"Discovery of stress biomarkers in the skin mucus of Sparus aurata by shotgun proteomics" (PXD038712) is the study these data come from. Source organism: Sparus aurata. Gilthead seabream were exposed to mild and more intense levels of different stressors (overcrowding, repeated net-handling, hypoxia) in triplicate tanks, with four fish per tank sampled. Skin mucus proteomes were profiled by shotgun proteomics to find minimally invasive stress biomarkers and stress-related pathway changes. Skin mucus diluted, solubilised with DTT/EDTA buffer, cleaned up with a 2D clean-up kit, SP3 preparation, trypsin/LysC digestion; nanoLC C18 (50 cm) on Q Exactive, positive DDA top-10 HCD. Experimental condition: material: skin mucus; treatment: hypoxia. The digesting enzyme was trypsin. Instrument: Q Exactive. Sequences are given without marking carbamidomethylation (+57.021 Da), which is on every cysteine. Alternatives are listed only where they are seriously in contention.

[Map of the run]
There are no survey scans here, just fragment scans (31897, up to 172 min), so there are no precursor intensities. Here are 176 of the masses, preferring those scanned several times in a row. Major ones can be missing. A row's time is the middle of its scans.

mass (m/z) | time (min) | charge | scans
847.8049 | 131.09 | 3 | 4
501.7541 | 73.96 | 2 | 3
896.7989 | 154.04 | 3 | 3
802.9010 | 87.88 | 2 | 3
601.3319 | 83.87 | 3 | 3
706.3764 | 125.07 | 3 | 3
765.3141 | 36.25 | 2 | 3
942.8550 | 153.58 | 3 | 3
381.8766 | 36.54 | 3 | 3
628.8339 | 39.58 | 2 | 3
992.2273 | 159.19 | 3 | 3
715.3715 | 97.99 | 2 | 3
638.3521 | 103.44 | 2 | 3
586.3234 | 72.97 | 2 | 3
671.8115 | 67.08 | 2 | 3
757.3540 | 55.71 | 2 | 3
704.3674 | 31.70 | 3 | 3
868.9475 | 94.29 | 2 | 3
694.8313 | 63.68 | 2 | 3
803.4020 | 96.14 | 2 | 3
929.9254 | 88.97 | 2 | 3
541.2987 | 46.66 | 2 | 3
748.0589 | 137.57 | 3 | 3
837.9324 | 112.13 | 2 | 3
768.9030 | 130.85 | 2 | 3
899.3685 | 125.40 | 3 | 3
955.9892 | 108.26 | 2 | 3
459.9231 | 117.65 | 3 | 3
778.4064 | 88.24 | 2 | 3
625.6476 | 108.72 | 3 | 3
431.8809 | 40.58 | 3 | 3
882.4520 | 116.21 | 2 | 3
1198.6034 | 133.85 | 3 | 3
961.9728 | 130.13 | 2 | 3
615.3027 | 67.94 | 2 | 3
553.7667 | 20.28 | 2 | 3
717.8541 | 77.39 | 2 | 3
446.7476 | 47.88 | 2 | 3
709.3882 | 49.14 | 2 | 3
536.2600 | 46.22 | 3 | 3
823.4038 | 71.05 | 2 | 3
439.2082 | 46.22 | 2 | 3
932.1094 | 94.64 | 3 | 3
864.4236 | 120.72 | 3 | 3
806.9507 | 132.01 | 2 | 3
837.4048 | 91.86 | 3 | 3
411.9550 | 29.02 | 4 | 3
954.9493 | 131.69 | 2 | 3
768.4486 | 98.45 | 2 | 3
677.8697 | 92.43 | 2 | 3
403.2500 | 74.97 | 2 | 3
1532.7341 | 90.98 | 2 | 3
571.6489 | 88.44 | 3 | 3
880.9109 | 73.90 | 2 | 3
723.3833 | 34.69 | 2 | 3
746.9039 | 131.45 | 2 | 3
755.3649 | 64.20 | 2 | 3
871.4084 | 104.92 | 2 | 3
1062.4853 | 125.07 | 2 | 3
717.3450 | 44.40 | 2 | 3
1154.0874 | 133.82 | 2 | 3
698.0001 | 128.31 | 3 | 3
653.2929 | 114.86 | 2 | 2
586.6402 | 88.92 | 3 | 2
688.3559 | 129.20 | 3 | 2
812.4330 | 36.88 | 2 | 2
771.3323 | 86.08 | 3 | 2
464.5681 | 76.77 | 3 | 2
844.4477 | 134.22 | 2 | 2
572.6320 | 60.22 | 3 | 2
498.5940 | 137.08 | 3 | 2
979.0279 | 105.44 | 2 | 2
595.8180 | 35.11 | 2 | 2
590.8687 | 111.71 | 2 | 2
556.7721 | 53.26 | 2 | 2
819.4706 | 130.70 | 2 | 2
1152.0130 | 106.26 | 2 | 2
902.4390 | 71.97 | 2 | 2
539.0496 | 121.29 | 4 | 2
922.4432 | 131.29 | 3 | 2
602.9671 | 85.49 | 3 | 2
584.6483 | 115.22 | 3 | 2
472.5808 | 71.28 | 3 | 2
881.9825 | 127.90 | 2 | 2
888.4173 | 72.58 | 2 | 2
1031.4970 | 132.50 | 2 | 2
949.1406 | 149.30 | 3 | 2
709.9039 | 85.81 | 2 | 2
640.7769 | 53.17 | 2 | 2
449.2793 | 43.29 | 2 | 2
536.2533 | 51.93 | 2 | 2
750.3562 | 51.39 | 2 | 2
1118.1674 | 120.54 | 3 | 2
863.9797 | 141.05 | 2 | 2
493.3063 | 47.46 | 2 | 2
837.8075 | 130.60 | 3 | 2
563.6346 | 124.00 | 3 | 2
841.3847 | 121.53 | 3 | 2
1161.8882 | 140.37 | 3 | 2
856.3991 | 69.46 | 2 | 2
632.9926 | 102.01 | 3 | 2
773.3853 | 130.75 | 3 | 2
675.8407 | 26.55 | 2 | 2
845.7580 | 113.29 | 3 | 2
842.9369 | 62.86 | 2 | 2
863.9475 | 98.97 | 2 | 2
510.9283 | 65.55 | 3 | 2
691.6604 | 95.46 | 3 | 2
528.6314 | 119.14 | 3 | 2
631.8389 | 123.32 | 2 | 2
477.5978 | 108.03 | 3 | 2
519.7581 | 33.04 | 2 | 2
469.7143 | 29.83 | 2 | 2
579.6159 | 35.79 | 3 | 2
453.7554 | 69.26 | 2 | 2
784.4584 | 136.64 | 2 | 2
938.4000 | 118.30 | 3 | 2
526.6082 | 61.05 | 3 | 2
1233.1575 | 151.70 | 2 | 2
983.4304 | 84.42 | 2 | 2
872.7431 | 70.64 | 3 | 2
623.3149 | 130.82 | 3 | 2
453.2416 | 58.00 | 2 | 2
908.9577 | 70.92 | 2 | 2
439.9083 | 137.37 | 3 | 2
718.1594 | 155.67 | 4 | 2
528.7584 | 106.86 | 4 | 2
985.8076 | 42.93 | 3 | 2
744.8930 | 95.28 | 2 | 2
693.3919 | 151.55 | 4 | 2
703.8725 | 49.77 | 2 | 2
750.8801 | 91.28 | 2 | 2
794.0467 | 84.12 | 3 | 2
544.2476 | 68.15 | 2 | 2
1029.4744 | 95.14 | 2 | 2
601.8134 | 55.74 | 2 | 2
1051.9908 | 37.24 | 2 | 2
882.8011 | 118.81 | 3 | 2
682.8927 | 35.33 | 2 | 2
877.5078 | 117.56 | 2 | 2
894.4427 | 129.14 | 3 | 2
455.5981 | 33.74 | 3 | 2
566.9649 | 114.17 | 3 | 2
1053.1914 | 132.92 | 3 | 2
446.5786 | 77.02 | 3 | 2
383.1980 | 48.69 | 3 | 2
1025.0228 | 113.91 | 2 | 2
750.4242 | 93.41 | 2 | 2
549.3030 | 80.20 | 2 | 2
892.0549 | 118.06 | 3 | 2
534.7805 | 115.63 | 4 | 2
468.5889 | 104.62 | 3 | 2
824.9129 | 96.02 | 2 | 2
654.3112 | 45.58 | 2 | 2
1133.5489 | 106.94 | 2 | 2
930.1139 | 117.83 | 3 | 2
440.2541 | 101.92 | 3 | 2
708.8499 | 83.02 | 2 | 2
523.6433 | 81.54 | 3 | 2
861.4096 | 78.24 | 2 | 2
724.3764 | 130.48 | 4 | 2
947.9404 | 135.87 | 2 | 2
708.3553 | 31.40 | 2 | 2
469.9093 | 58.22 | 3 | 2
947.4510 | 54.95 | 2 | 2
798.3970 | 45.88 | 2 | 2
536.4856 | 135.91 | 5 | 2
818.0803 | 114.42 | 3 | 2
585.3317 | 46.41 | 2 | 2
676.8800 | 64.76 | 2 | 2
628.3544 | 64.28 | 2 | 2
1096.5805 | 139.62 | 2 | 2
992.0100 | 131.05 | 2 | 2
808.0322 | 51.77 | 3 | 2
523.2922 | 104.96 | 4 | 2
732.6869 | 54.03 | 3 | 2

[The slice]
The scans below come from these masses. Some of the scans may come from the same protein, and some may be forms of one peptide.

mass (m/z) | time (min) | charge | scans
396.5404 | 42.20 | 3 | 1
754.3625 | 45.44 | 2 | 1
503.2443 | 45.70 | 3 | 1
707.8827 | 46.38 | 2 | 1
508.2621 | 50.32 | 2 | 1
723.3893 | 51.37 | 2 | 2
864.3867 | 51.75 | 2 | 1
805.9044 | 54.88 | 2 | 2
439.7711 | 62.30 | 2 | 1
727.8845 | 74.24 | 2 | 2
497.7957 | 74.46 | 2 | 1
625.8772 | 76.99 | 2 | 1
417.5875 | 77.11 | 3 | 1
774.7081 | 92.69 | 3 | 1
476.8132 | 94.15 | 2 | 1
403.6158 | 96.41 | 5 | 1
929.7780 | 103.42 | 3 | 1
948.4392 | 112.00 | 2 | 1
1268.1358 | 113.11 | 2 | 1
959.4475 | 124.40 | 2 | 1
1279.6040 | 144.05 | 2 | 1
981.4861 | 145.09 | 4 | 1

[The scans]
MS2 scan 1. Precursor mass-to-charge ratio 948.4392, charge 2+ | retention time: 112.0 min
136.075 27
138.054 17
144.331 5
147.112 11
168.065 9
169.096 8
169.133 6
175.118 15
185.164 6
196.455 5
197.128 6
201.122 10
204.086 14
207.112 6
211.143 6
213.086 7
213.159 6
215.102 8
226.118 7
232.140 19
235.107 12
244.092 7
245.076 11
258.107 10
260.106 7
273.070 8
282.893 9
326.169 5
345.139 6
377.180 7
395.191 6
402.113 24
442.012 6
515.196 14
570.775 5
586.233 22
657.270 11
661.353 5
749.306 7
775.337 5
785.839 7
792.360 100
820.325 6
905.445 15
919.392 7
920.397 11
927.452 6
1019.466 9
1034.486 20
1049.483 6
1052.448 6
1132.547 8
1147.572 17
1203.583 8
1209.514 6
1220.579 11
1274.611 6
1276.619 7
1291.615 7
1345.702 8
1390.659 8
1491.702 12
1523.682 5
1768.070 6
Suggested sequence: ADAFTNELEIPGQYDGR
Estimated probability: 99%
Lower-ranked matches: none close
Protein: DNA-dependent protein kinase catalytic subunit (PRKDC, A0A671UAY7)
Fragment assignments: Y immonium 136.075 | y1+ 175.118 | y2+ 232.140 | b3+ 258.107 | int. TNE 345.139 | b7+ 749.306 | y7-NH3+ 775.337 | y7+ 792.360 | y8+ 905.445 | y9+ 1034.486 | y10+ 1147.572 | y11+ 1276.619 | y12+ 1390.659 | y13+ 1491.702

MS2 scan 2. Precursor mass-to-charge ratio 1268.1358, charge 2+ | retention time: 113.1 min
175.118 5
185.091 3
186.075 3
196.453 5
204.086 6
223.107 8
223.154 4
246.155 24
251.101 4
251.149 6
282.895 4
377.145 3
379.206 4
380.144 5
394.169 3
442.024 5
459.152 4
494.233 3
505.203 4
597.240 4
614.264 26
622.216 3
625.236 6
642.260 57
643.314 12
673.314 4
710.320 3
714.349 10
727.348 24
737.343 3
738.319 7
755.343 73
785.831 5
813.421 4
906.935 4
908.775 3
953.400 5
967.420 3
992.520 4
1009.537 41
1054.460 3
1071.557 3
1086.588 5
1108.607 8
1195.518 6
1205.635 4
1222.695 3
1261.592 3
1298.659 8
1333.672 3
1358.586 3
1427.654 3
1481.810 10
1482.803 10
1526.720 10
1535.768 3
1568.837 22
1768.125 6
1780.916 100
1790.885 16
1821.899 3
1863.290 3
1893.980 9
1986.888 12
Suggested sequence: FNDQHIPDSPYLVPVVAPANDAR
Estimated probability: 99%
Lower-ranked matches: none close
Protein: Filamin B (FLNB, A0A671XU40)
Fragment assignments: y1+ 175.118 | int. SP 185.091 | int. HI-CO 223.154 | y2+ 246.155 | int. HI 251.149 | b3+ 377.145 | int. QHI 379.206 | int. DQHI 494.233 | b4+ 505.203 | a5+ 614.264 | b5-NH3+ 625.236 | b5+ 642.260 | y6+ 643.314 | int. PDSPYL 673.314 | y7+ 714.349 | a6+ 727.348 | b6-NH3+ 738.319 | b6+ 755.343 | y8+ 813.421 | b8+ 967.420 | y10-NH3+ 992.520 | y10+ 1009.537 | b9+ 1054.460 | y20-NH3++ 1071.557 | y11+ 1108.607 | b12+ 1427.654 | y14+ 1481.810 | y14+ iso1 1482.803 | b13+ 1526.720 | y15+ 1568.837 | y17+ 1780.916 | b16+ 1821.899

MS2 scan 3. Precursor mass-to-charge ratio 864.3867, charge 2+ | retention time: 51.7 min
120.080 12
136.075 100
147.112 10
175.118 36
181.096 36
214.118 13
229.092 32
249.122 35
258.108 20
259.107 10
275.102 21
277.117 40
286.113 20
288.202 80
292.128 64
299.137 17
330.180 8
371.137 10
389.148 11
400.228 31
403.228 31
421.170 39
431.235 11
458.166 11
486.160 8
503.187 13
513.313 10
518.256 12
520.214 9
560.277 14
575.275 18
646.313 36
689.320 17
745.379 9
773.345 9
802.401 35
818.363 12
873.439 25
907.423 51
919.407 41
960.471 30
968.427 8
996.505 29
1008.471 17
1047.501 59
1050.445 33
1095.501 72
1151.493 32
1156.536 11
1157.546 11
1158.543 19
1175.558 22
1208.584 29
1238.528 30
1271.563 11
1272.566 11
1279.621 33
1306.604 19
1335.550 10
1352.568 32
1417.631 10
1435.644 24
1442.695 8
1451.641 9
Suggested sequence: EFVNSTMTEEEQQR
Estimated probability: 90%
Lower-ranked matches: none close
Protein: DNA-dependent protein kinase catalytic subunit (PRKDC, A0A671UAY7)
Fragment assignments: F immonium 120.080 | y1+ 175.118 | a2+ 249.122 | b2-H2O+ 259.107 | b2+ 277.117 | y3+ 431.235 | y4+ 560.277 | y5+ 689.320 | y6+ 818.363 | y7+ 919.407 | y8+ 1050.445 | y9+ 1151.493 | y10+ 1238.528 | y11-NH3+ 1335.550 | y11+ 1352.568 | y12+ 1451.641
Likely co-fragmented peptide: YQEMQSSAGVAGDDLR [z=2] - y2+ 288.202 | b2+ 292.128 | y3+ 403.228 | b3+ 421.170 | y4+ 518.256 | y5+ 575.275 | y6+ 646.313 | y7+ 745.379 | y8+ 802.401 | y9+ 873.439 | y10+ 960.471 | y11+ 1047.501 | y12+ 1175.558 | y13+ 1306.604 | y14+ 1435.644

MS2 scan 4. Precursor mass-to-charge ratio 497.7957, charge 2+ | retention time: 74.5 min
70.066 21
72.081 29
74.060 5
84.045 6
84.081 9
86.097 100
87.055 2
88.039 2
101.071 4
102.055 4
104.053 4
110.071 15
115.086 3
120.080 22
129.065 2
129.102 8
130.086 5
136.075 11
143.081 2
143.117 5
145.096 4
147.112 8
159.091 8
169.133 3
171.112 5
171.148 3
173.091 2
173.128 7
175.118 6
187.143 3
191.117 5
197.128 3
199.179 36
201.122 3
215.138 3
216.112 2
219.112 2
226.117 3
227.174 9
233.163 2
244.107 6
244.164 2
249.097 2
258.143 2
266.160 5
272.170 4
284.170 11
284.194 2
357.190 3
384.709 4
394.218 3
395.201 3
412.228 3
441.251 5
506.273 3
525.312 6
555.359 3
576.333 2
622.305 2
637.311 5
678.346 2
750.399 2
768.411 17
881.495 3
Suggested sequence: LLGWIQHK
Estimated probability: 99%
Lower-ranked matches: none close
Protein: Filamin B (FLNB, A0A671XU40)
Fragment assignments: Q-NH3 immonium 84.045 | K-NH3 immonium 84.081 | L/I immonium 86.097 | Q immonium 101.071 | H immonium 110.071 | y1-H2O+ 129.102 | y1-NH3+ 130.086 | int. LG-CO 143.117 | y1+ 147.112 | W immonium 159.091 | int. LG 171.112 | a2+ 199.179 | int. GW-CO 216.112 | b2+ 227.174 | int. GW 244.107 | y2-H2O+ 266.160 | y2+ 284.170 | b3+ 284.194 | int. LGW 357.190 | y6++ 384.709 | y3-H2O+ 394.218 | y3-NH3+ 395.201 | y3+ 412.228 | y7++ 441.251 | y4+ 525.312 | y6+ 768.411 | y7+ 881.495

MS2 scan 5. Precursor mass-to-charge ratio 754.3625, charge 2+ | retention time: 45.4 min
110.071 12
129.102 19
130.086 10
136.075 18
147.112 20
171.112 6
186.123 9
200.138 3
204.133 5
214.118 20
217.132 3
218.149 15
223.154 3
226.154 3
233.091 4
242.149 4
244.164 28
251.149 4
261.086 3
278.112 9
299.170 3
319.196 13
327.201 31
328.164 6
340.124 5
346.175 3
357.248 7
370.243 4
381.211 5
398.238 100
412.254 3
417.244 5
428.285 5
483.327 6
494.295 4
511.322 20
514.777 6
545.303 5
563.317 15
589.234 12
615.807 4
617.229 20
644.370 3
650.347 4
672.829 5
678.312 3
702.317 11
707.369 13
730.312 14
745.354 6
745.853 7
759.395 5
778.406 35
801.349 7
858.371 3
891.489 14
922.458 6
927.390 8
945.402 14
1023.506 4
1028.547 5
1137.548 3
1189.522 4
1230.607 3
Suggested sequence: YNSDHIAGSPFTAK
Estimated probability: 99%
Lower-ranked matches: none close
Protein: Filamin B (FLNB, A0A671XU40)
Fragment assignments: H immonium 110.071 | y1-H2O+ 129.102 | y1-NH3+ 130.086 | Y immonium 136.075 | y1+ 147.112 | y2-H2O+ 200.138 | y2+ 218.149 | int. HI-CO 223.154 | int. IAG 242.149 | int. HI 251.149 | b2-NH3+ 261.086 | b2+ 278.112 | y3+ 319.196 | int. PFT-H2O 328.164 | int. SDH 340.124 | int. PFT 346.175 | y10++ 514.777 | y5-H2O+ 545.303 | y5+ 563.317 | a5+ 589.234 | y12++ 615.807 | b5+ 617.229 | y6+ 650.347 | y13++ 672.829 | a6+ 702.317 | y7+ 707.369 | b6+ 730.312 | precursor-H2O++ 745.354 | precursor-NH3++ 745.853 | y8+ 778.406 | b7+ 801.349 | b8+ 858.371 | y9+ 891.489 | b9-H2O+ 927.390 | b9+ 945.402 | y10+ 1028.547 | b11+ 1189.522 | y12+ 1230.607

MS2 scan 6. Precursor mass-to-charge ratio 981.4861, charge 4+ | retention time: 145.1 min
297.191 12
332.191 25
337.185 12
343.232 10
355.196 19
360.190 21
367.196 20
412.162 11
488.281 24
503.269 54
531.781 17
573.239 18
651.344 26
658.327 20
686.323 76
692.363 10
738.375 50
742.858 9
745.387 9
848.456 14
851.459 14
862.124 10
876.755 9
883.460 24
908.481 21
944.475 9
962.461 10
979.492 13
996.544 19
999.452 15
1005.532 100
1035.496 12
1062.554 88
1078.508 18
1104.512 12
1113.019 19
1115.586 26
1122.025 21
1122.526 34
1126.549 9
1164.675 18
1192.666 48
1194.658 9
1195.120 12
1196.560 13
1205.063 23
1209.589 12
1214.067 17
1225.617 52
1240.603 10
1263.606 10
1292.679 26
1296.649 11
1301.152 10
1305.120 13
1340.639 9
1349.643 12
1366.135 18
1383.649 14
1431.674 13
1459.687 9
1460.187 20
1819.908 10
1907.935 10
Suggested sequence: YNGTHIPESPLQFYVNHASSPSVTAYGPGLSYGVANK
Estimated probability: 99%
Lower-ranked matches: none close
Protein: Filamin B (FLNB, A0A671XU40)
Fragment assignments: y3+ 332.191 | int. PGLS 355.196 | y5+ 488.281 | y10++ 503.269 | y11++ 531.781 | b5+ 573.239 | y6+ 651.344 | a6+ 658.327 | b6+ 686.323 | y7+ 738.375 | b13++ 742.858 | y8+ 851.459 | y9+ 908.481 | b9+ 999.452 | y10+ 1005.532 | y11+ 1062.554 | b19++ 1078.508 | b20-H2O++ 1113.019 | b20++ 1122.025 | b20++ iso1 1122.526 | b22-H2O++ 1205.063 | b11+ 1209.589 | b22++ 1214.067 | y12+ 1225.617 | b23++ 1263.606 | y13+ 1296.649 | b24-H2O++ 1305.120 | b25-H2O++ 1340.639 | b25++ 1349.643 | b27++ 1459.687 | b27++ iso1 1460.187 | y20-H2O+ 1907.935

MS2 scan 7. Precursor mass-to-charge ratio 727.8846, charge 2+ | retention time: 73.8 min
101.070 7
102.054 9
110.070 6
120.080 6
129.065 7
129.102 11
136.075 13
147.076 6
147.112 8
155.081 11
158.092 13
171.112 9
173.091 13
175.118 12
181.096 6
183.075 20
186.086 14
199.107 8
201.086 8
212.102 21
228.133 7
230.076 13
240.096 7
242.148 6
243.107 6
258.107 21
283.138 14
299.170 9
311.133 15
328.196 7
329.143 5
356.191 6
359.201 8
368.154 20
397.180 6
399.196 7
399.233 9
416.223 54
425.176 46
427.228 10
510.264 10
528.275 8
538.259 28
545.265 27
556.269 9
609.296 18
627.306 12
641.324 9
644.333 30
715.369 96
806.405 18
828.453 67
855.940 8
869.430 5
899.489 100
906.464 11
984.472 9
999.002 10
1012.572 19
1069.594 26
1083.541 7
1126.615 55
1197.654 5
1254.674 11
Suggested sequence: EAGAGGLAIAVEGPSR
Estimated probability: 99%
Lower-ranked matches: none close
Protein: Filamin B (FLNB, A0A671XU40)
Fragment assignments: int. AG-CO 101.070 | a1+ 102.054 | int. AG 129.065 | int. GP 155.081 | y1-NH3+ 158.092 | int. GL 171.112 | a2+ 173.091 | y1+ 175.118 | b2-H2O+ 183.075 | int. GAG 186.086 | b2+ 201.086 | int. GGL 228.133 | b3-H2O+ 240.096 | int. GLA 242.148 | int. GAGG 243.107 | b3+ 258.107 | int. AGGL 299.170 | b4-H2O+ 311.133 | b4+ 329.143 | y3+ 359.201 | b5-H2O+ 368.154 | y4-NH3+ 399.196 | y4+ 416.223 | b6-H2O+ 425.176 | a7+ 528.275 | b7-H2O+ 538.259 | y5+ 545.265 | b7+ 556.269 | b8-H2O+ 609.296 | b8+ 627.306 | y6+ 644.333 | y7+ 715.369 | y8+ 828.453 | y9+ 899.489 | y10+ 1012.572 | y11+ 1069.594 | y12+ 1126.615 | y13+ 1197.654 | y14+ 1254.674

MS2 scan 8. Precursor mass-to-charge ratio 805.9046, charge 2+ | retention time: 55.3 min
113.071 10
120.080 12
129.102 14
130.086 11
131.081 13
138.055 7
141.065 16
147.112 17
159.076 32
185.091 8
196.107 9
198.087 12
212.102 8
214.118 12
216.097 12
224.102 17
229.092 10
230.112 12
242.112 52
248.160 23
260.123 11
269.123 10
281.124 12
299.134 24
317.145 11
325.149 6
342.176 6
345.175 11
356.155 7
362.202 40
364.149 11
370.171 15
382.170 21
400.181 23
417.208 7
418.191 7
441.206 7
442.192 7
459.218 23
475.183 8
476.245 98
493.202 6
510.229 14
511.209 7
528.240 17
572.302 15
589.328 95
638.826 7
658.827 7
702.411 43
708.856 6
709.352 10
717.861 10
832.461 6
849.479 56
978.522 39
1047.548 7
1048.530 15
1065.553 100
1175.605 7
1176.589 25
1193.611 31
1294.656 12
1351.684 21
Suggested sequence: GTTGTQSEFIINNTK
Estimated probability: 99%
Lower-ranked matches: none close
Protein: Filamin B (FLNB, A0A671XU40)
Fragment assignments: F immonium 120.080 | y1-H2O+ 129.102 | y1-NH3+ 130.086 | a2+ 131.081 | b2-H2O+ 141.065 | y1+ 147.112 | b2+ 159.076 | int. QS-H2O 198.087 | int. TQ-H2O 212.102 | int. QS 216.097 | int. NN 229.092 | int. TQ 230.112 | b3-H2O+ 242.112 | y2+ 248.160 | b3+ 260.123 | b4-H2O+ 299.134 | b4+ 317.145 | int. INN 342.176 | y3-NH3+ 345.175 | y3+ 362.202 | int. SEF 364.149 | b5-H2O+ 400.181 | b5+ 418.191 | y4-NH3+ 459.218 | y4+ 476.245 | b6-H2O+ 528.240 | y5-NH3+ 572.302 | y5+ 589.328 | y11-H2O++ 638.826 | y6+ 702.411 | y13-H2O++ 717.861 | y7-NH3+ 832.461 | y7+ 849.479 | y8+ 978.522 | y9-H2O+ 1047.548 | y9-NH3+ 1048.530 | y9+ 1065.553 | y10-H2O+ 1175.605 | y10-NH3+ 1176.589 | y10+ 1193.611 | y11+ 1294.656 | y12+ 1351.684

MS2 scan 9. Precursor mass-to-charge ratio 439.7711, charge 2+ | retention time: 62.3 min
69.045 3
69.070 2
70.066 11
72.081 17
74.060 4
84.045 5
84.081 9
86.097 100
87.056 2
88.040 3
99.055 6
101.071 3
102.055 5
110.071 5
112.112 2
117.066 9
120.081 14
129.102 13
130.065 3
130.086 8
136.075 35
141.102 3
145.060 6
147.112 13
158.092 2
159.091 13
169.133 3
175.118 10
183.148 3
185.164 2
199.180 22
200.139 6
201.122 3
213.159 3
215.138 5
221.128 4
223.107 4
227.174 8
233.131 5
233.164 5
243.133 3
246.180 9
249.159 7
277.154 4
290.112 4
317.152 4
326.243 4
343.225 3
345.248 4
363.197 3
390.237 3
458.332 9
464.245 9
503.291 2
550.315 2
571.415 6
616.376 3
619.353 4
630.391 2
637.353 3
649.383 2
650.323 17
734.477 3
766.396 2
Suggested sequence: GSYILVVK
Estimated probability: 99%
Lower-ranked matches: none close
Protein: Filamin B (FLNB, A0A671XU40)
Fragment assignments: V immonium 72.081 | K-NH3 immonium 84.081 | L/I immonium 86.097 | a2+ 117.066 | y1-H2O+ 129.102 | y1-NH3+ 130.086 | Y immonium 136.075 | b2+ 145.060 | y1+ 147.112 | int. LV-CO 185.164 | int. IL-CO 199.180 | int. LV 213.159 | int. IL 227.174 | y2+ 246.180 | int. YI-CO 249.159 | int. YI 277.154 | b3-H2O+ 290.112 | int. ILV 326.243 | y3+ 345.248 | int. YIL 390.237 | y4+ 458.332 | y5+ 571.415 | y6+ 734.477

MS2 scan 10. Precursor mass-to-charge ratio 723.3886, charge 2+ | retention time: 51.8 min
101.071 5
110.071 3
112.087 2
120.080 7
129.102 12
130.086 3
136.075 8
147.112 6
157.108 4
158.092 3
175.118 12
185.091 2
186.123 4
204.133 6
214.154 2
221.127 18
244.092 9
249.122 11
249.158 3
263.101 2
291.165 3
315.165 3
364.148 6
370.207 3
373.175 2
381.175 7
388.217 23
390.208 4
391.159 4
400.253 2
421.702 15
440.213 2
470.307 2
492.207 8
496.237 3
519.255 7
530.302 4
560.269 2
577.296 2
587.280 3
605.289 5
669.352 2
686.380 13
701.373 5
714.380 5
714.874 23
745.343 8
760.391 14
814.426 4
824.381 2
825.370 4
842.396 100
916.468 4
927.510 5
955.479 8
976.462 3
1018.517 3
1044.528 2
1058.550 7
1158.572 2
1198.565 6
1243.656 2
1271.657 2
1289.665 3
Suggested sequence: KGEITGEVLMPSGK
Estimated probability: 99%
Lower-ranked matches: none close
Protein: Filamin B (FLNB, A0A671XU40)
Fragment assignments: y1-H2O+ 129.102 | y1-NH3+ 130.086 | y1+ 147.112 | b2+ 186.123 | y2+ 204.133 | y3+ 291.165 | b3+ 315.165 | y4-H2O+ 370.207 | y4+ 388.217 | y5+ 519.255 | precursor-H2O++ 714.380 | precursor-NH3++ 714.874 | b8+ 814.426 | b9+ 927.510 | y10+ 1018.517 | b10+ 1058.550
Likely co-fragmented peptide: RSLITDTEQNLR [z=2] - y1+ 175.118 | b4+ 470.307 | y4+ 530.302 | b6+ 686.380 | y6+ 760.391 | b8+ 916.468 | y8+ 976.462 | b9+ 1044.528 | b10+ 1158.572 | b11+ 1271.657 | y11+ 1289.665

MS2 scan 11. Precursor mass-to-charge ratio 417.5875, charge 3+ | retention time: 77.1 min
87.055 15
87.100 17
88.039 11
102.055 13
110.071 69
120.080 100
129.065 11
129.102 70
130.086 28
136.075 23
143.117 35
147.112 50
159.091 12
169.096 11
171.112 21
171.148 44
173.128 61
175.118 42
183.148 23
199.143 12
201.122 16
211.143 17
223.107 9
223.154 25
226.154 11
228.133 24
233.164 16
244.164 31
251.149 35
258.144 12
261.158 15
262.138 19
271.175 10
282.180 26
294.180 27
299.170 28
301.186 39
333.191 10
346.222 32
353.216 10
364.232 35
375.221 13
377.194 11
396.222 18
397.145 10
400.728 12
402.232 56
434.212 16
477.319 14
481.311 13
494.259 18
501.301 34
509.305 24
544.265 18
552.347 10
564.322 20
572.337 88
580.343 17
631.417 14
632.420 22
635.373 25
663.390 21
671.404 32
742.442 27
Suggested sequence: AGVAPLAVAVTGPK
Estimated probability: 99%
Lower-ranked matches: none close
Protein: Filamin B (FLNB, A0A671XU40)
Fragment assignments: b2+ 129.065 | y1-H2O+ 129.102 | y1-NH3+ 130.086 | y1+ 147.112 | y2-H2O+ 226.154 | b3+ 228.133 | y2+ 244.164 | int. VTG 258.144 | a4+ 271.175 | int. APL 282.180 | b4+ 299.170 | y3+ 301.186 | int. APLA 353.216 | b5+ 396.222 | y4+ 402.232 | a6+ 481.311 | y5+ 501.301 | b6+ 509.305 | a7+ 552.347 | y6+ 572.337 | b7+ 580.343 | y7+ 671.404 | y8+ 742.442

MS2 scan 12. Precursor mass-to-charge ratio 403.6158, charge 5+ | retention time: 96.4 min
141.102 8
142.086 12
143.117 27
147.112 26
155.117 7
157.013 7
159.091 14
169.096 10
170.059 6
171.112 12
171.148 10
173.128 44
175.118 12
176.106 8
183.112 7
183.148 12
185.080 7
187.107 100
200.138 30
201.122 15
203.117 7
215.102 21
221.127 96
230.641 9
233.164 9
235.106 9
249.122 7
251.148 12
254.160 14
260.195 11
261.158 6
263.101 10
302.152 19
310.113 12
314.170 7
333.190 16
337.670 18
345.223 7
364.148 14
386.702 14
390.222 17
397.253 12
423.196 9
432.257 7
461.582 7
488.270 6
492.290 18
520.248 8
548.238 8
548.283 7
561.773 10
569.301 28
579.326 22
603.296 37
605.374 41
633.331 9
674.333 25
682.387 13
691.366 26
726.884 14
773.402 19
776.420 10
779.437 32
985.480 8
Suggested sequence: TFDVVAPRPHDPLGDHLK
Estimated probability: 99%
Lower-ranked matches: none close
Protein: RNA helicase (DHX58, A0A671XPU7)
Fragment assignments: y1+ 147.112 | a2+ 221.127 | b2+ 249.122 | y2+ 260.195 | int. GDH 310.113 | int. DVV 314.170 | b3+ 364.148 | y7++ 390.222 | y3+ 397.253 | int. LGDH 423.196 | int. PRPH 488.270 | int. PLGDH 520.248 | y5+ 569.301 | int. PRPHD 603.296 | int. PLGDHL 633.331 | y6+ 682.387 | y12++ 691.366 | y13++ 726.884 | y14++ 776.420 | y7+ 779.437

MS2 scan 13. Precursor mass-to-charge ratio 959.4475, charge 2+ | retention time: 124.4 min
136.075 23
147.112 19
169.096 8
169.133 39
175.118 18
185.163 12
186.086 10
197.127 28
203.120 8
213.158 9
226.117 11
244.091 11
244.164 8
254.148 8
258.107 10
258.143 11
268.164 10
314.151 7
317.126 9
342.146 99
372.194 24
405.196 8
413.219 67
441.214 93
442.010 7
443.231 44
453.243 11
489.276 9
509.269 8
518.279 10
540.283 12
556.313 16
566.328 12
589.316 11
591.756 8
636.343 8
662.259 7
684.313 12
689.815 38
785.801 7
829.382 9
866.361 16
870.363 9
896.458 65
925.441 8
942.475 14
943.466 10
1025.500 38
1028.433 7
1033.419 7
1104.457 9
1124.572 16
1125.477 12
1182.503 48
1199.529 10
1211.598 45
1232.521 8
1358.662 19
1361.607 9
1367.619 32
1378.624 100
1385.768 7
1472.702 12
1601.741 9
Suggested sequence: MGQENFSVEPYFSNLR
Estimated probability: 99%
Lower-ranked matches: none close
Protein: Cytidine and dCMP deaminase domain-containing protein 1 (cdadc1, A0A671VBP5)
Fragment assignments: Y immonium 136.075 | y1+ 175.118 | b3+ 317.126 | y4+ 489.276 | y5+ 636.343 | y7+ 896.458 | y8+ 1025.500 | y9+ 1124.572 | y10+ 1211.598 | y11+ 1358.662 | y12+ 1472.702 | y13+ 1601.741

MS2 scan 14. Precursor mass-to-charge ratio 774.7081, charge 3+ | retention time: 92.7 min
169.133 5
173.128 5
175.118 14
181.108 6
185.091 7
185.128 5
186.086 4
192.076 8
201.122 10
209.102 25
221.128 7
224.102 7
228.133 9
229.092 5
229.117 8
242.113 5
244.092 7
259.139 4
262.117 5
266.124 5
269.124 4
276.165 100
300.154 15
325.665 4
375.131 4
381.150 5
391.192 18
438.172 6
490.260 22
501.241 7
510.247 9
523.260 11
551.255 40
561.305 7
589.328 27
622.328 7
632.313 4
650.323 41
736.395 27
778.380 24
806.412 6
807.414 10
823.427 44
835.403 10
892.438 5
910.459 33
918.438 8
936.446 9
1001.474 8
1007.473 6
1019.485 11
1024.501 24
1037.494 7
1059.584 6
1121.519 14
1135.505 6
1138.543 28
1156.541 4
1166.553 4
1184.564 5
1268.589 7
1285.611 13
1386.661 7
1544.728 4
Suggested sequence: AHGDGLVQGTTFNNSSFVVDTR
Estimated probability: 99%
Lower-ranked matches: none close
Protein: Filamin B (FLNB, A0A671XU40)
Fragment assignments: y1+ 175.118 | a2+ 181.108 | int. QG 186.086 | b2+ 209.102 | int. VQ 228.133 | int. NN 229.092 | y2-NH3+ 259.139 | int. FN 262.117 | b3+ 266.124 | y2+ 276.165 | b7++ 325.665 | b4+ 381.150 | y3+ 391.192 | b5+ 438.172 | y4+ 490.260 | b11-H2O++ 510.247 | a6+ 523.260 | b6+ 551.255 | y5+ 589.328 | a7+ 622.328 | b7-H2O+ 632.313 | b7+ 650.323 | y6+ 736.395 | b8+ 778.380 | y7+ 823.427 | b9+ 835.403 | y8+ 910.459 | b10-H2O+ 918.438 | b10+ 936.446 | y9-NH3+ 1007.473 | b11-H2O+ 1019.485 | y9+ 1024.501 | b11+ 1037.494 | y10-NH3+ 1121.519 | y10+ 1138.543 | b12-H2O+ 1166.553 | b12+ 1184.564 | y11-NH3+ 1268.589 | y11+ 1285.611 | y12+ 1386.661 | y14+ 1544.728

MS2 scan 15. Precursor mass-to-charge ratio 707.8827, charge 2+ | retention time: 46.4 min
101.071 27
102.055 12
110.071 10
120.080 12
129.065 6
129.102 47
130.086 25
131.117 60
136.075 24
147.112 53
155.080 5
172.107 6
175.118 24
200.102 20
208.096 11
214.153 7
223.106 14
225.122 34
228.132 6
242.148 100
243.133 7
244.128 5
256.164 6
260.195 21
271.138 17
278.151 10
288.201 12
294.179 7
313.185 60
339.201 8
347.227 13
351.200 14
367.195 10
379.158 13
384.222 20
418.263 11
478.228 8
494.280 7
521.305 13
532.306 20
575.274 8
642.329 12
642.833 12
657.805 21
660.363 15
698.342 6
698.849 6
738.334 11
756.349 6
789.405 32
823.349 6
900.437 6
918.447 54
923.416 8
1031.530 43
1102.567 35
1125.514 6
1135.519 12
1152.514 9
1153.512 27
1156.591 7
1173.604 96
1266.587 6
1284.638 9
Suggested sequence: IQAALEEQNASLK
Estimated probability: 99%
Lower-ranked matches: none close
Protein: Uveal autoantigen with coiled-coil domains and ankyrin repeats (UACA, A0A671TN14)
Fragment assignments: Q immonium 101.071 | E immonium 102.055 | y1-H2O+ 129.102 | y1-NH3+ 130.086 | y1+ 147.112 | int. QA-CO 172.107 | int. QA 200.102 | a2+ 214.153 | b2-NH3+ 225.122 | b2+ 242.148 | int. LE 243.133 | int. AAL 256.164 | y2+ 260.195 | int. QAA 271.138 | b3+ 313.185 | y3+ 347.227 | b4-NH3+ 367.195 | b4+ 384.222 | y4+ 418.263 | y5+ 532.306 | y12-H2O++ 642.329 | y12-H2O++ iso1 642.833 | y6+ 660.363 | y7+ 789.405 | y8-H2O+ 900.437 | y8+ 918.447 | y9+ 1031.530 | y10+ 1102.567 | y11+ 1173.604 | y12-NH3+ 1284.638

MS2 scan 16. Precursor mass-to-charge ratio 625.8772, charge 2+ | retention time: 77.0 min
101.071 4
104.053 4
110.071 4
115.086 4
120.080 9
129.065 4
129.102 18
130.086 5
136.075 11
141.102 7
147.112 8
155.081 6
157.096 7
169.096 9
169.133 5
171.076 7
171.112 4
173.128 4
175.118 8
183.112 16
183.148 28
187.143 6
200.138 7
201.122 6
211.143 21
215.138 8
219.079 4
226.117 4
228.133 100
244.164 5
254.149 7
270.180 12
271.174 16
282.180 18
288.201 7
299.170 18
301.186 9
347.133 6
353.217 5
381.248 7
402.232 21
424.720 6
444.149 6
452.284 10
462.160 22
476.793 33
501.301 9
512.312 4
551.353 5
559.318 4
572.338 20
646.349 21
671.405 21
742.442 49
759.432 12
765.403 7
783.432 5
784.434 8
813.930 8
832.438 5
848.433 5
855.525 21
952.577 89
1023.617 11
The same neutral mass as scan 11, at another charge and at about the same time. The peaks in common include that scan's y1+, y2+, y3+, y4+, y5+, y6+, y7+ and y8+.
Suggested sequence: AGVAPLAVAVTGPK
Estimated probability: 99%
Lower-ranked matches: none close
Protein: Filamin B (FLNB, A0A671XU40)
Fragment assignments: a2+ 101.071 | b2+ 129.065 | y1-H2O+ 129.102 | y1-NH3+ 130.086 | int. AP-CO 141.102 | y1+ 147.112 | int. GP 155.081 | int. GV 157.096 | int. AP 169.096 | int. VA 171.112 | int. VT-CO 173.128 | int. VT-H2O 183.112 | int. PL-CO 183.148 | a3+ 200.138 | int. VT 201.122 | int. PL 211.143 | b3+ 228.133 | y2+ 244.164 | int. VAV 270.180 | a4+ 271.174 | int. APL 282.180 | b4+ 299.170 | y3+ 301.186 | int. APLA 353.217 | int. VAPL 381.248 | y4+ 402.232 | int. PLAVA 452.284 | y10++ 476.793 | y5+ 501.301 | y11++ 512.312 | int. PLAVAV 551.353 | y6+ 572.338 | y7+ 671.405 | y8+ 742.442 | y9+ 855.525 | y10+ 952.577 | y11+ 1023.617

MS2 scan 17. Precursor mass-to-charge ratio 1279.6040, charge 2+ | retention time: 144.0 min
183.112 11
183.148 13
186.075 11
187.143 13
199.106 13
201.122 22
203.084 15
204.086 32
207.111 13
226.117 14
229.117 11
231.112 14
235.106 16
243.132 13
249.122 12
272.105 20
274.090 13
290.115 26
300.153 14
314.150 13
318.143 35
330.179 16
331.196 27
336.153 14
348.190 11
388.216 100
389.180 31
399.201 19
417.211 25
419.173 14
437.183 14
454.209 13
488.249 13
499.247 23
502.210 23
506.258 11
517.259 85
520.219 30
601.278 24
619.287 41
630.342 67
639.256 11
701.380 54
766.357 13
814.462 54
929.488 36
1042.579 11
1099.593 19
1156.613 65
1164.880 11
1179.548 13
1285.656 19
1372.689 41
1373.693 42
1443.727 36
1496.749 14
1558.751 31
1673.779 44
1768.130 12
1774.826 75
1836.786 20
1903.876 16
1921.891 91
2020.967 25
Suggested sequence: MASFTVFTDDASEGGLDLAIEGPSK
Estimated probability: 99%
Lower-ranked matches: none close
Protein: Filamin B (FLNB, A0A671XU40)
Fragment assignments: int. TV-H2O 183.112 | int. TV 201.122 | b2+ 203.084 | int. SF-CO 207.111 | int. LD 229.117 | int. FT-H2O 231.112 | int. SF 235.106 | int. IE 243.132 | int. FT 249.122 | b3-H2O+ 272.105 | b3+ 290.115 | int. DLA 300.153 | int. SFT-H2O 318.143 | int. FTV-H2O 330.179 | y3+ 331.196 | int. SFT 336.153 | int. FTV 348.190 | y4+ 388.216 | b4-H2O+ 419.173 | b4+ 437.183 | y5-H2O+ 499.247 | y5+ 517.259 | b5-H2O+ 520.219 | b6-H2O+ 619.287 | y6+ 630.342 | y7+ 701.380 | b7-H2O+ 766.357 | y8+ 814.462 | y9+ 929.488 | y10+ 1042.579 | y11+ 1099.593 | y12+ 1156.613 | y13+ 1285.656 | y14+ 1372.689 | y14+ iso1 1373.693 | y15+ 1443.727 | y16+ 1558.751 | y17+ 1673.779 | y18+ 1774.826 | y19-H2O+ 1903.876 | y19+ 1921.891 | y20+ 2020.967

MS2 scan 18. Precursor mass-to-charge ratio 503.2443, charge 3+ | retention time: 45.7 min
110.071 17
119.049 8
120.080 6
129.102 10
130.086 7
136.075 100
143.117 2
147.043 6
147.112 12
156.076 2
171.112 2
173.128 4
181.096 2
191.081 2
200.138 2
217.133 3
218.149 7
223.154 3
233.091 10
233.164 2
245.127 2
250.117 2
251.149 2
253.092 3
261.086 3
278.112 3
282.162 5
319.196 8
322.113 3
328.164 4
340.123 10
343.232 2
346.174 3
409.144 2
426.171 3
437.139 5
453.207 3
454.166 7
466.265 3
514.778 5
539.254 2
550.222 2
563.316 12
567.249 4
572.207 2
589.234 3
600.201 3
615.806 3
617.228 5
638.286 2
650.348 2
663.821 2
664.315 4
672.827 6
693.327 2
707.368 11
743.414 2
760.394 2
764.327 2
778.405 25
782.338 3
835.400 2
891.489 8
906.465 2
Same neutral mass as scan 5, in a different charge state and at about the same time. Shared peaks include scan 5's y5+, y6+, y7+, y8+, y9+, y10++, y12++ and y13++.
Suggested sequence: YNSDHIAGSPFTAK
Estimated probability: 99%
Lower-ranked matches: none close
Protein: Filamin B (FLNB, A0A671XU40)
Fragment assignments: H immonium 110.071 | F immonium 120.080 | y1-H2O+ 129.102 | y1-NH3+ 130.086 | Y immonium 136.075 | y1+ 147.112 | y2-H2O+ 200.138 | int. PF-CO 217.133 | y2+ 218.149 | int. HI-CO 223.154 | int. PF 245.127 | a2+ 250.117 | int. HI 251.149 | int. DH 253.092 | b2-NH3+ 261.086 | b2+ 278.112 | y5++ 282.162 | y3+ 319.196 | int. SDH-H2O 322.113 | int. PFT-H2O 328.164 | int. SDH 340.123 | int. PFT 346.174 | int. SDHI 453.207 | int. NSDH 454.166 | y4+ 466.265 | y10++ 514.778 | y5+ 563.316 | a5+ 589.234 | b5-NH3+ 600.201 | y12++ 615.806 | b5+ 617.228 | y6+ 650.348 | y13-H2O++ 663.821 | y13-NH3++ 664.315 | y13++ 672.827 | y7+ 707.368 | y8-H2O+ 760.394 | y8+ 778.405 | y9+ 891.489

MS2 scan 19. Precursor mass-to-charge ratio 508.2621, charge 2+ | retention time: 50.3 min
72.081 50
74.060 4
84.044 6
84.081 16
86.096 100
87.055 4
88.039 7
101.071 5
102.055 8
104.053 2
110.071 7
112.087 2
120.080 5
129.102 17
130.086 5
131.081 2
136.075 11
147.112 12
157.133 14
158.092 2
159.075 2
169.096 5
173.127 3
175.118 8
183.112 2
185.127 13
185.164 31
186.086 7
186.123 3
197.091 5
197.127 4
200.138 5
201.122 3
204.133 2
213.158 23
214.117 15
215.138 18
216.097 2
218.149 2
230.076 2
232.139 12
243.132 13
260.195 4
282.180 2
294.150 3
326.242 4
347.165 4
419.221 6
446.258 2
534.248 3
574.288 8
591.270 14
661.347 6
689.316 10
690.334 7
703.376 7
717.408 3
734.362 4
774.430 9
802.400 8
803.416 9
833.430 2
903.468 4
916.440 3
Suggested sequence: VNLDNLDGR
Estimated probability: 99%
Lower-ranked matches: none close
Protein: Filamin B (FLNB, A0A671XU40)
Fragment assignments: V immonium 72.081 | L/I immonium 86.096 | N immonium 87.055 | D immonium 88.039 | R-NH3 immonium 112.087 | y1-NH3+ 158.092 | y1+ 175.118 | a2+ 186.123 | b2-NH3+ 197.091 | b2+ 214.117 | y2+ 232.139 | y3+ 347.165 | y5+ 574.288 | y6+ 689.316 | y7+ 802.400 | y8+ 916.440
Likely co-fragmented peptide: LELSQGELK [z=2] - y1+ 147.112 | b2+ 243.132 | y2+ 260.195 | y4+ 446.258 | y6+ 661.347 | y7+ 774.430 | y8+ 903.468

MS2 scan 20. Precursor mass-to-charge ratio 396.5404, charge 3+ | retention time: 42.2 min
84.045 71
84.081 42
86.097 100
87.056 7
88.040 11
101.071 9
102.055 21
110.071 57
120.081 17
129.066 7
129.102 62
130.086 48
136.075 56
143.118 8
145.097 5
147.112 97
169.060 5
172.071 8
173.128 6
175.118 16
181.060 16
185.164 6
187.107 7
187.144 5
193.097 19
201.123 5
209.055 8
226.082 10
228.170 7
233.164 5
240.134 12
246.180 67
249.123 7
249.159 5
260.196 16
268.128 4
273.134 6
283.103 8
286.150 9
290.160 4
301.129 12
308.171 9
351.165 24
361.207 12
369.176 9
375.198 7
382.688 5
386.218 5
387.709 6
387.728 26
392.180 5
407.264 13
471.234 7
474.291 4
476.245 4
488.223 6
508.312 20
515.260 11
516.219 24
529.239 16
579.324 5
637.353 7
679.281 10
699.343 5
Suggested sequence: ENGIHYIDVK
Estimated probability: 99%
Lower-ranked matches: none close
Protein: Filamin B (FLNB, A0A671XU40)
Fragment assignments: E-H2O immonium 84.045 | K-NH3 immonium 84.081 | L/I immonium 86.097 | N immonium 87.056 | D immonium 88.040 | a1+ 102.055 | H immonium 110.071 | y1-H2O+ 129.102 | y1-NH3+ 130.086 | Y immonium 136.075 | y1+ 147.112 | int. NG 172.071 | b2-H2O+ 226.082 | y2-H2O+ 228.170 | y2+ 246.180 | int. HY-CO 273.134 | b3-H2O+ 283.103 | int. HY 301.129 | int. GIH 308.171 | y3+ 361.207 | y6++ 387.709 | int. YID 392.180 | int. GIHY 471.234 | y4+ 474.291 | int. HYID 529.239 | y5+ 637.353

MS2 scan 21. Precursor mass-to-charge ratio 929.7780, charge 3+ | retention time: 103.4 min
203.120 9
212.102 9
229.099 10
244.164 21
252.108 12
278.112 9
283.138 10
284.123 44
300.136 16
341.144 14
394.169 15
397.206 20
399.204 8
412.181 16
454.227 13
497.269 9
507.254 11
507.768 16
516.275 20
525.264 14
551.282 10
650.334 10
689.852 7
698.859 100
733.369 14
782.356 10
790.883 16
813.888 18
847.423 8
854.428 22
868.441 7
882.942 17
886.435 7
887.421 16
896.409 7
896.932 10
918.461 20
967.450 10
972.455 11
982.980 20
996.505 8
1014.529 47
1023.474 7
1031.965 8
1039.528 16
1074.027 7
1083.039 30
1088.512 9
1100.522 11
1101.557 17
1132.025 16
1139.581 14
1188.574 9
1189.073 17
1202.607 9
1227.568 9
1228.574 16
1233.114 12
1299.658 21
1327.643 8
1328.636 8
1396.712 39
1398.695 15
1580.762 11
Suggested sequence: AGPGELSLEAALDS[Phospho]PPTSPTGSRPGSGAK
Estimated probability: 99%
Lower-ranked matches: none close
Protein: a variant or close relative of Filamin B (FLNB, A0A671XU40)
Fragment assignments: int. GPG 212.102 | b4+ 283.138 | int. PGE 284.123 | int. GPGE 341.144 | b5-H2O+ 394.169 | int. PGEL 397.206 | b5+ 412.181 | a6+ 497.269 | b6-H2O+ 507.254 | y11++ 507.768 | y6+ 516.275 | b6+ 525.264 | y12++ 551.282 | y14++ 650.334 | y15-H2O++ 689.852 | y15++ 698.859 | y16-H3PO4++ 733.369 | y16++ 782.356 | y17-H3PO4++ 790.883 | y18-H3PO4++ 847.423 | b9+ 854.428 | y19-H3PO4++ 882.942 | y18++ 896.409 | y20-H3PO4++ 918.461 | y20++ 967.450 | y21-H3PO4++ 982.980 | y11+ 1014.529 | y21++ 1031.965 | y22-H3PO4++ 1039.528 | y23-H3PO4++ 1083.039 | y22++ 1088.512 | y12+ 1101.557 | y23++ 1132.025 | y24-H3PO4++ 1139.581 | y24++ 1188.574 | y24++ iso1 1189.073 | y13+ 1202.607 | y14+ 1299.658 | y15+ 1396.712 | y17-H3PO4+ 1580.762

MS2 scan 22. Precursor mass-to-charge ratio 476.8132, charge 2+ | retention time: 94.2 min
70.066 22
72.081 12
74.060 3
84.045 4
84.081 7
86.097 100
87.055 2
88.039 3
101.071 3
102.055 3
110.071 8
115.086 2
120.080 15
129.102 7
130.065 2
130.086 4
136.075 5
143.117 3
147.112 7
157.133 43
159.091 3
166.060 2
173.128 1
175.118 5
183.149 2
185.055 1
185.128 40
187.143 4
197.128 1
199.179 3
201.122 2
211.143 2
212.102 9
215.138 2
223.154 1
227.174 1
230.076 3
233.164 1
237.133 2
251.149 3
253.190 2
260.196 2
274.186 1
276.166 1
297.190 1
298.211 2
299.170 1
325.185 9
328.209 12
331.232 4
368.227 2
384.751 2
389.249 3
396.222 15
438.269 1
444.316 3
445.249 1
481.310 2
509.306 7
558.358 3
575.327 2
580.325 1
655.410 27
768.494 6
Suggested sequence: ALLPNIAIK
Estimated probability: 99%
Lower-ranked matches: none close
Protein: RNA helicase (DHX58, A0A671XPU7)
Fragment assignments: P immonium 70.066 | K-NH3 immonium 84.081 | L/I immonium 86.097 | N immonium 87.055 | y1-H2O+ 129.102 | y1-NH3+ 130.086 | y1+ 147.112 | a2+ 157.133 | int. LP-CO 183.149 | b2+ 185.128 | int. LL-CO 199.179 | int. LP 211.143 | int. PN 212.102 | int. LL 227.174 | y2+ 260.196 | b3+ 298.211 | int. NIA 299.170 | int. LPN 325.185 | y6++ 328.209 | y3+ 331.232 | y7++ 384.751 | int. PNIA 396.222 | int. LLPN 438.269 | y4+ 444.316 | a5+ 481.310 | b5+ 509.306 | y5+ 558.358 | y6+ 655.410 | y7+ 768.494

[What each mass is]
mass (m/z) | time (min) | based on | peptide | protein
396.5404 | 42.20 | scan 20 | ENGIHYIDVK | FLNB
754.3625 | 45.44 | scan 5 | YNSDHIAGSPFTAK | FLNB
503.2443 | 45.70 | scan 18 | YNSDHIAGSPFTAK | FLNB
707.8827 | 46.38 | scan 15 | IQAALEEQNASLK | UACA
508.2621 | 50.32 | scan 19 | VNLDNLDGR | FLNB
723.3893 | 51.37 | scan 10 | KGEITGEVLMPSGK | FLNB
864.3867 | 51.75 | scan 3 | EFVNSTMTEEEQQR | PRKDC
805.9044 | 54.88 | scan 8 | GTTGTQSEFIINNTK | FLNB
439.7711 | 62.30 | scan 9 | GSYILVVK | FLNB
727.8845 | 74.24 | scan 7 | EAGAGGLAIAVEGPSR | FLNB
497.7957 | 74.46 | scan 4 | LLGWIQHK | FLNB
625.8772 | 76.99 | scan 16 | AGVAPLAVAVTGPK | FLNB
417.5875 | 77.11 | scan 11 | AGVAPLAVAVTGPK | FLNB
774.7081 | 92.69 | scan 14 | AHGDGLVQGTTFNNSSFVVDTR | FLNB
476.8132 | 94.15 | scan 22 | ALLPNIAIK | DHX58
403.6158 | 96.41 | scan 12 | TFDVVAPRPHDPLGDHLK | DHX58
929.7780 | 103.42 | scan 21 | AGPGELSLEAALDS[Phospho]PPTSPTGSRPGSGAK | a variant or close relative of FLNB
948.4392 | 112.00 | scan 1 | ADAFTNELEIPGQYDGR | PRKDC
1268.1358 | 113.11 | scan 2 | FNDQHIPDSPYLVPVVAPANDAR | FLNB
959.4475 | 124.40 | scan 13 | MGQENFSVEPYFSNLR | cdadc1
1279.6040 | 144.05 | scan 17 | MASFTVFTDDASEGGLDLAIEGPSK | FLNB
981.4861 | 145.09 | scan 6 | YNGTHIPESPLQFYVNHASSPSVTAYGPGLSYGVANK | FLNB

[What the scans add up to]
- Scans 1 and 3: 2 peptides of DNA-dependent protein kinase catalytic subunit (PRKDC, A0A671UAY7). These scans cover residues 3587-3603 and 3709-3722 of its 4003 residues.
- Scans 2, 4, 5, 6, 7, 8, 9, 10, 11, 14, 16, 17, 18, 19, 20 and 21: 14 peptides of Filamin B (FLNB, A0A671XU40) or of its close relatives.
- Scans 12 and 22: 2 peptides of RNA helicase (DHX58, A0A671XPU7). These scans cover residues 248-265 and 660-668 of its 709 residues.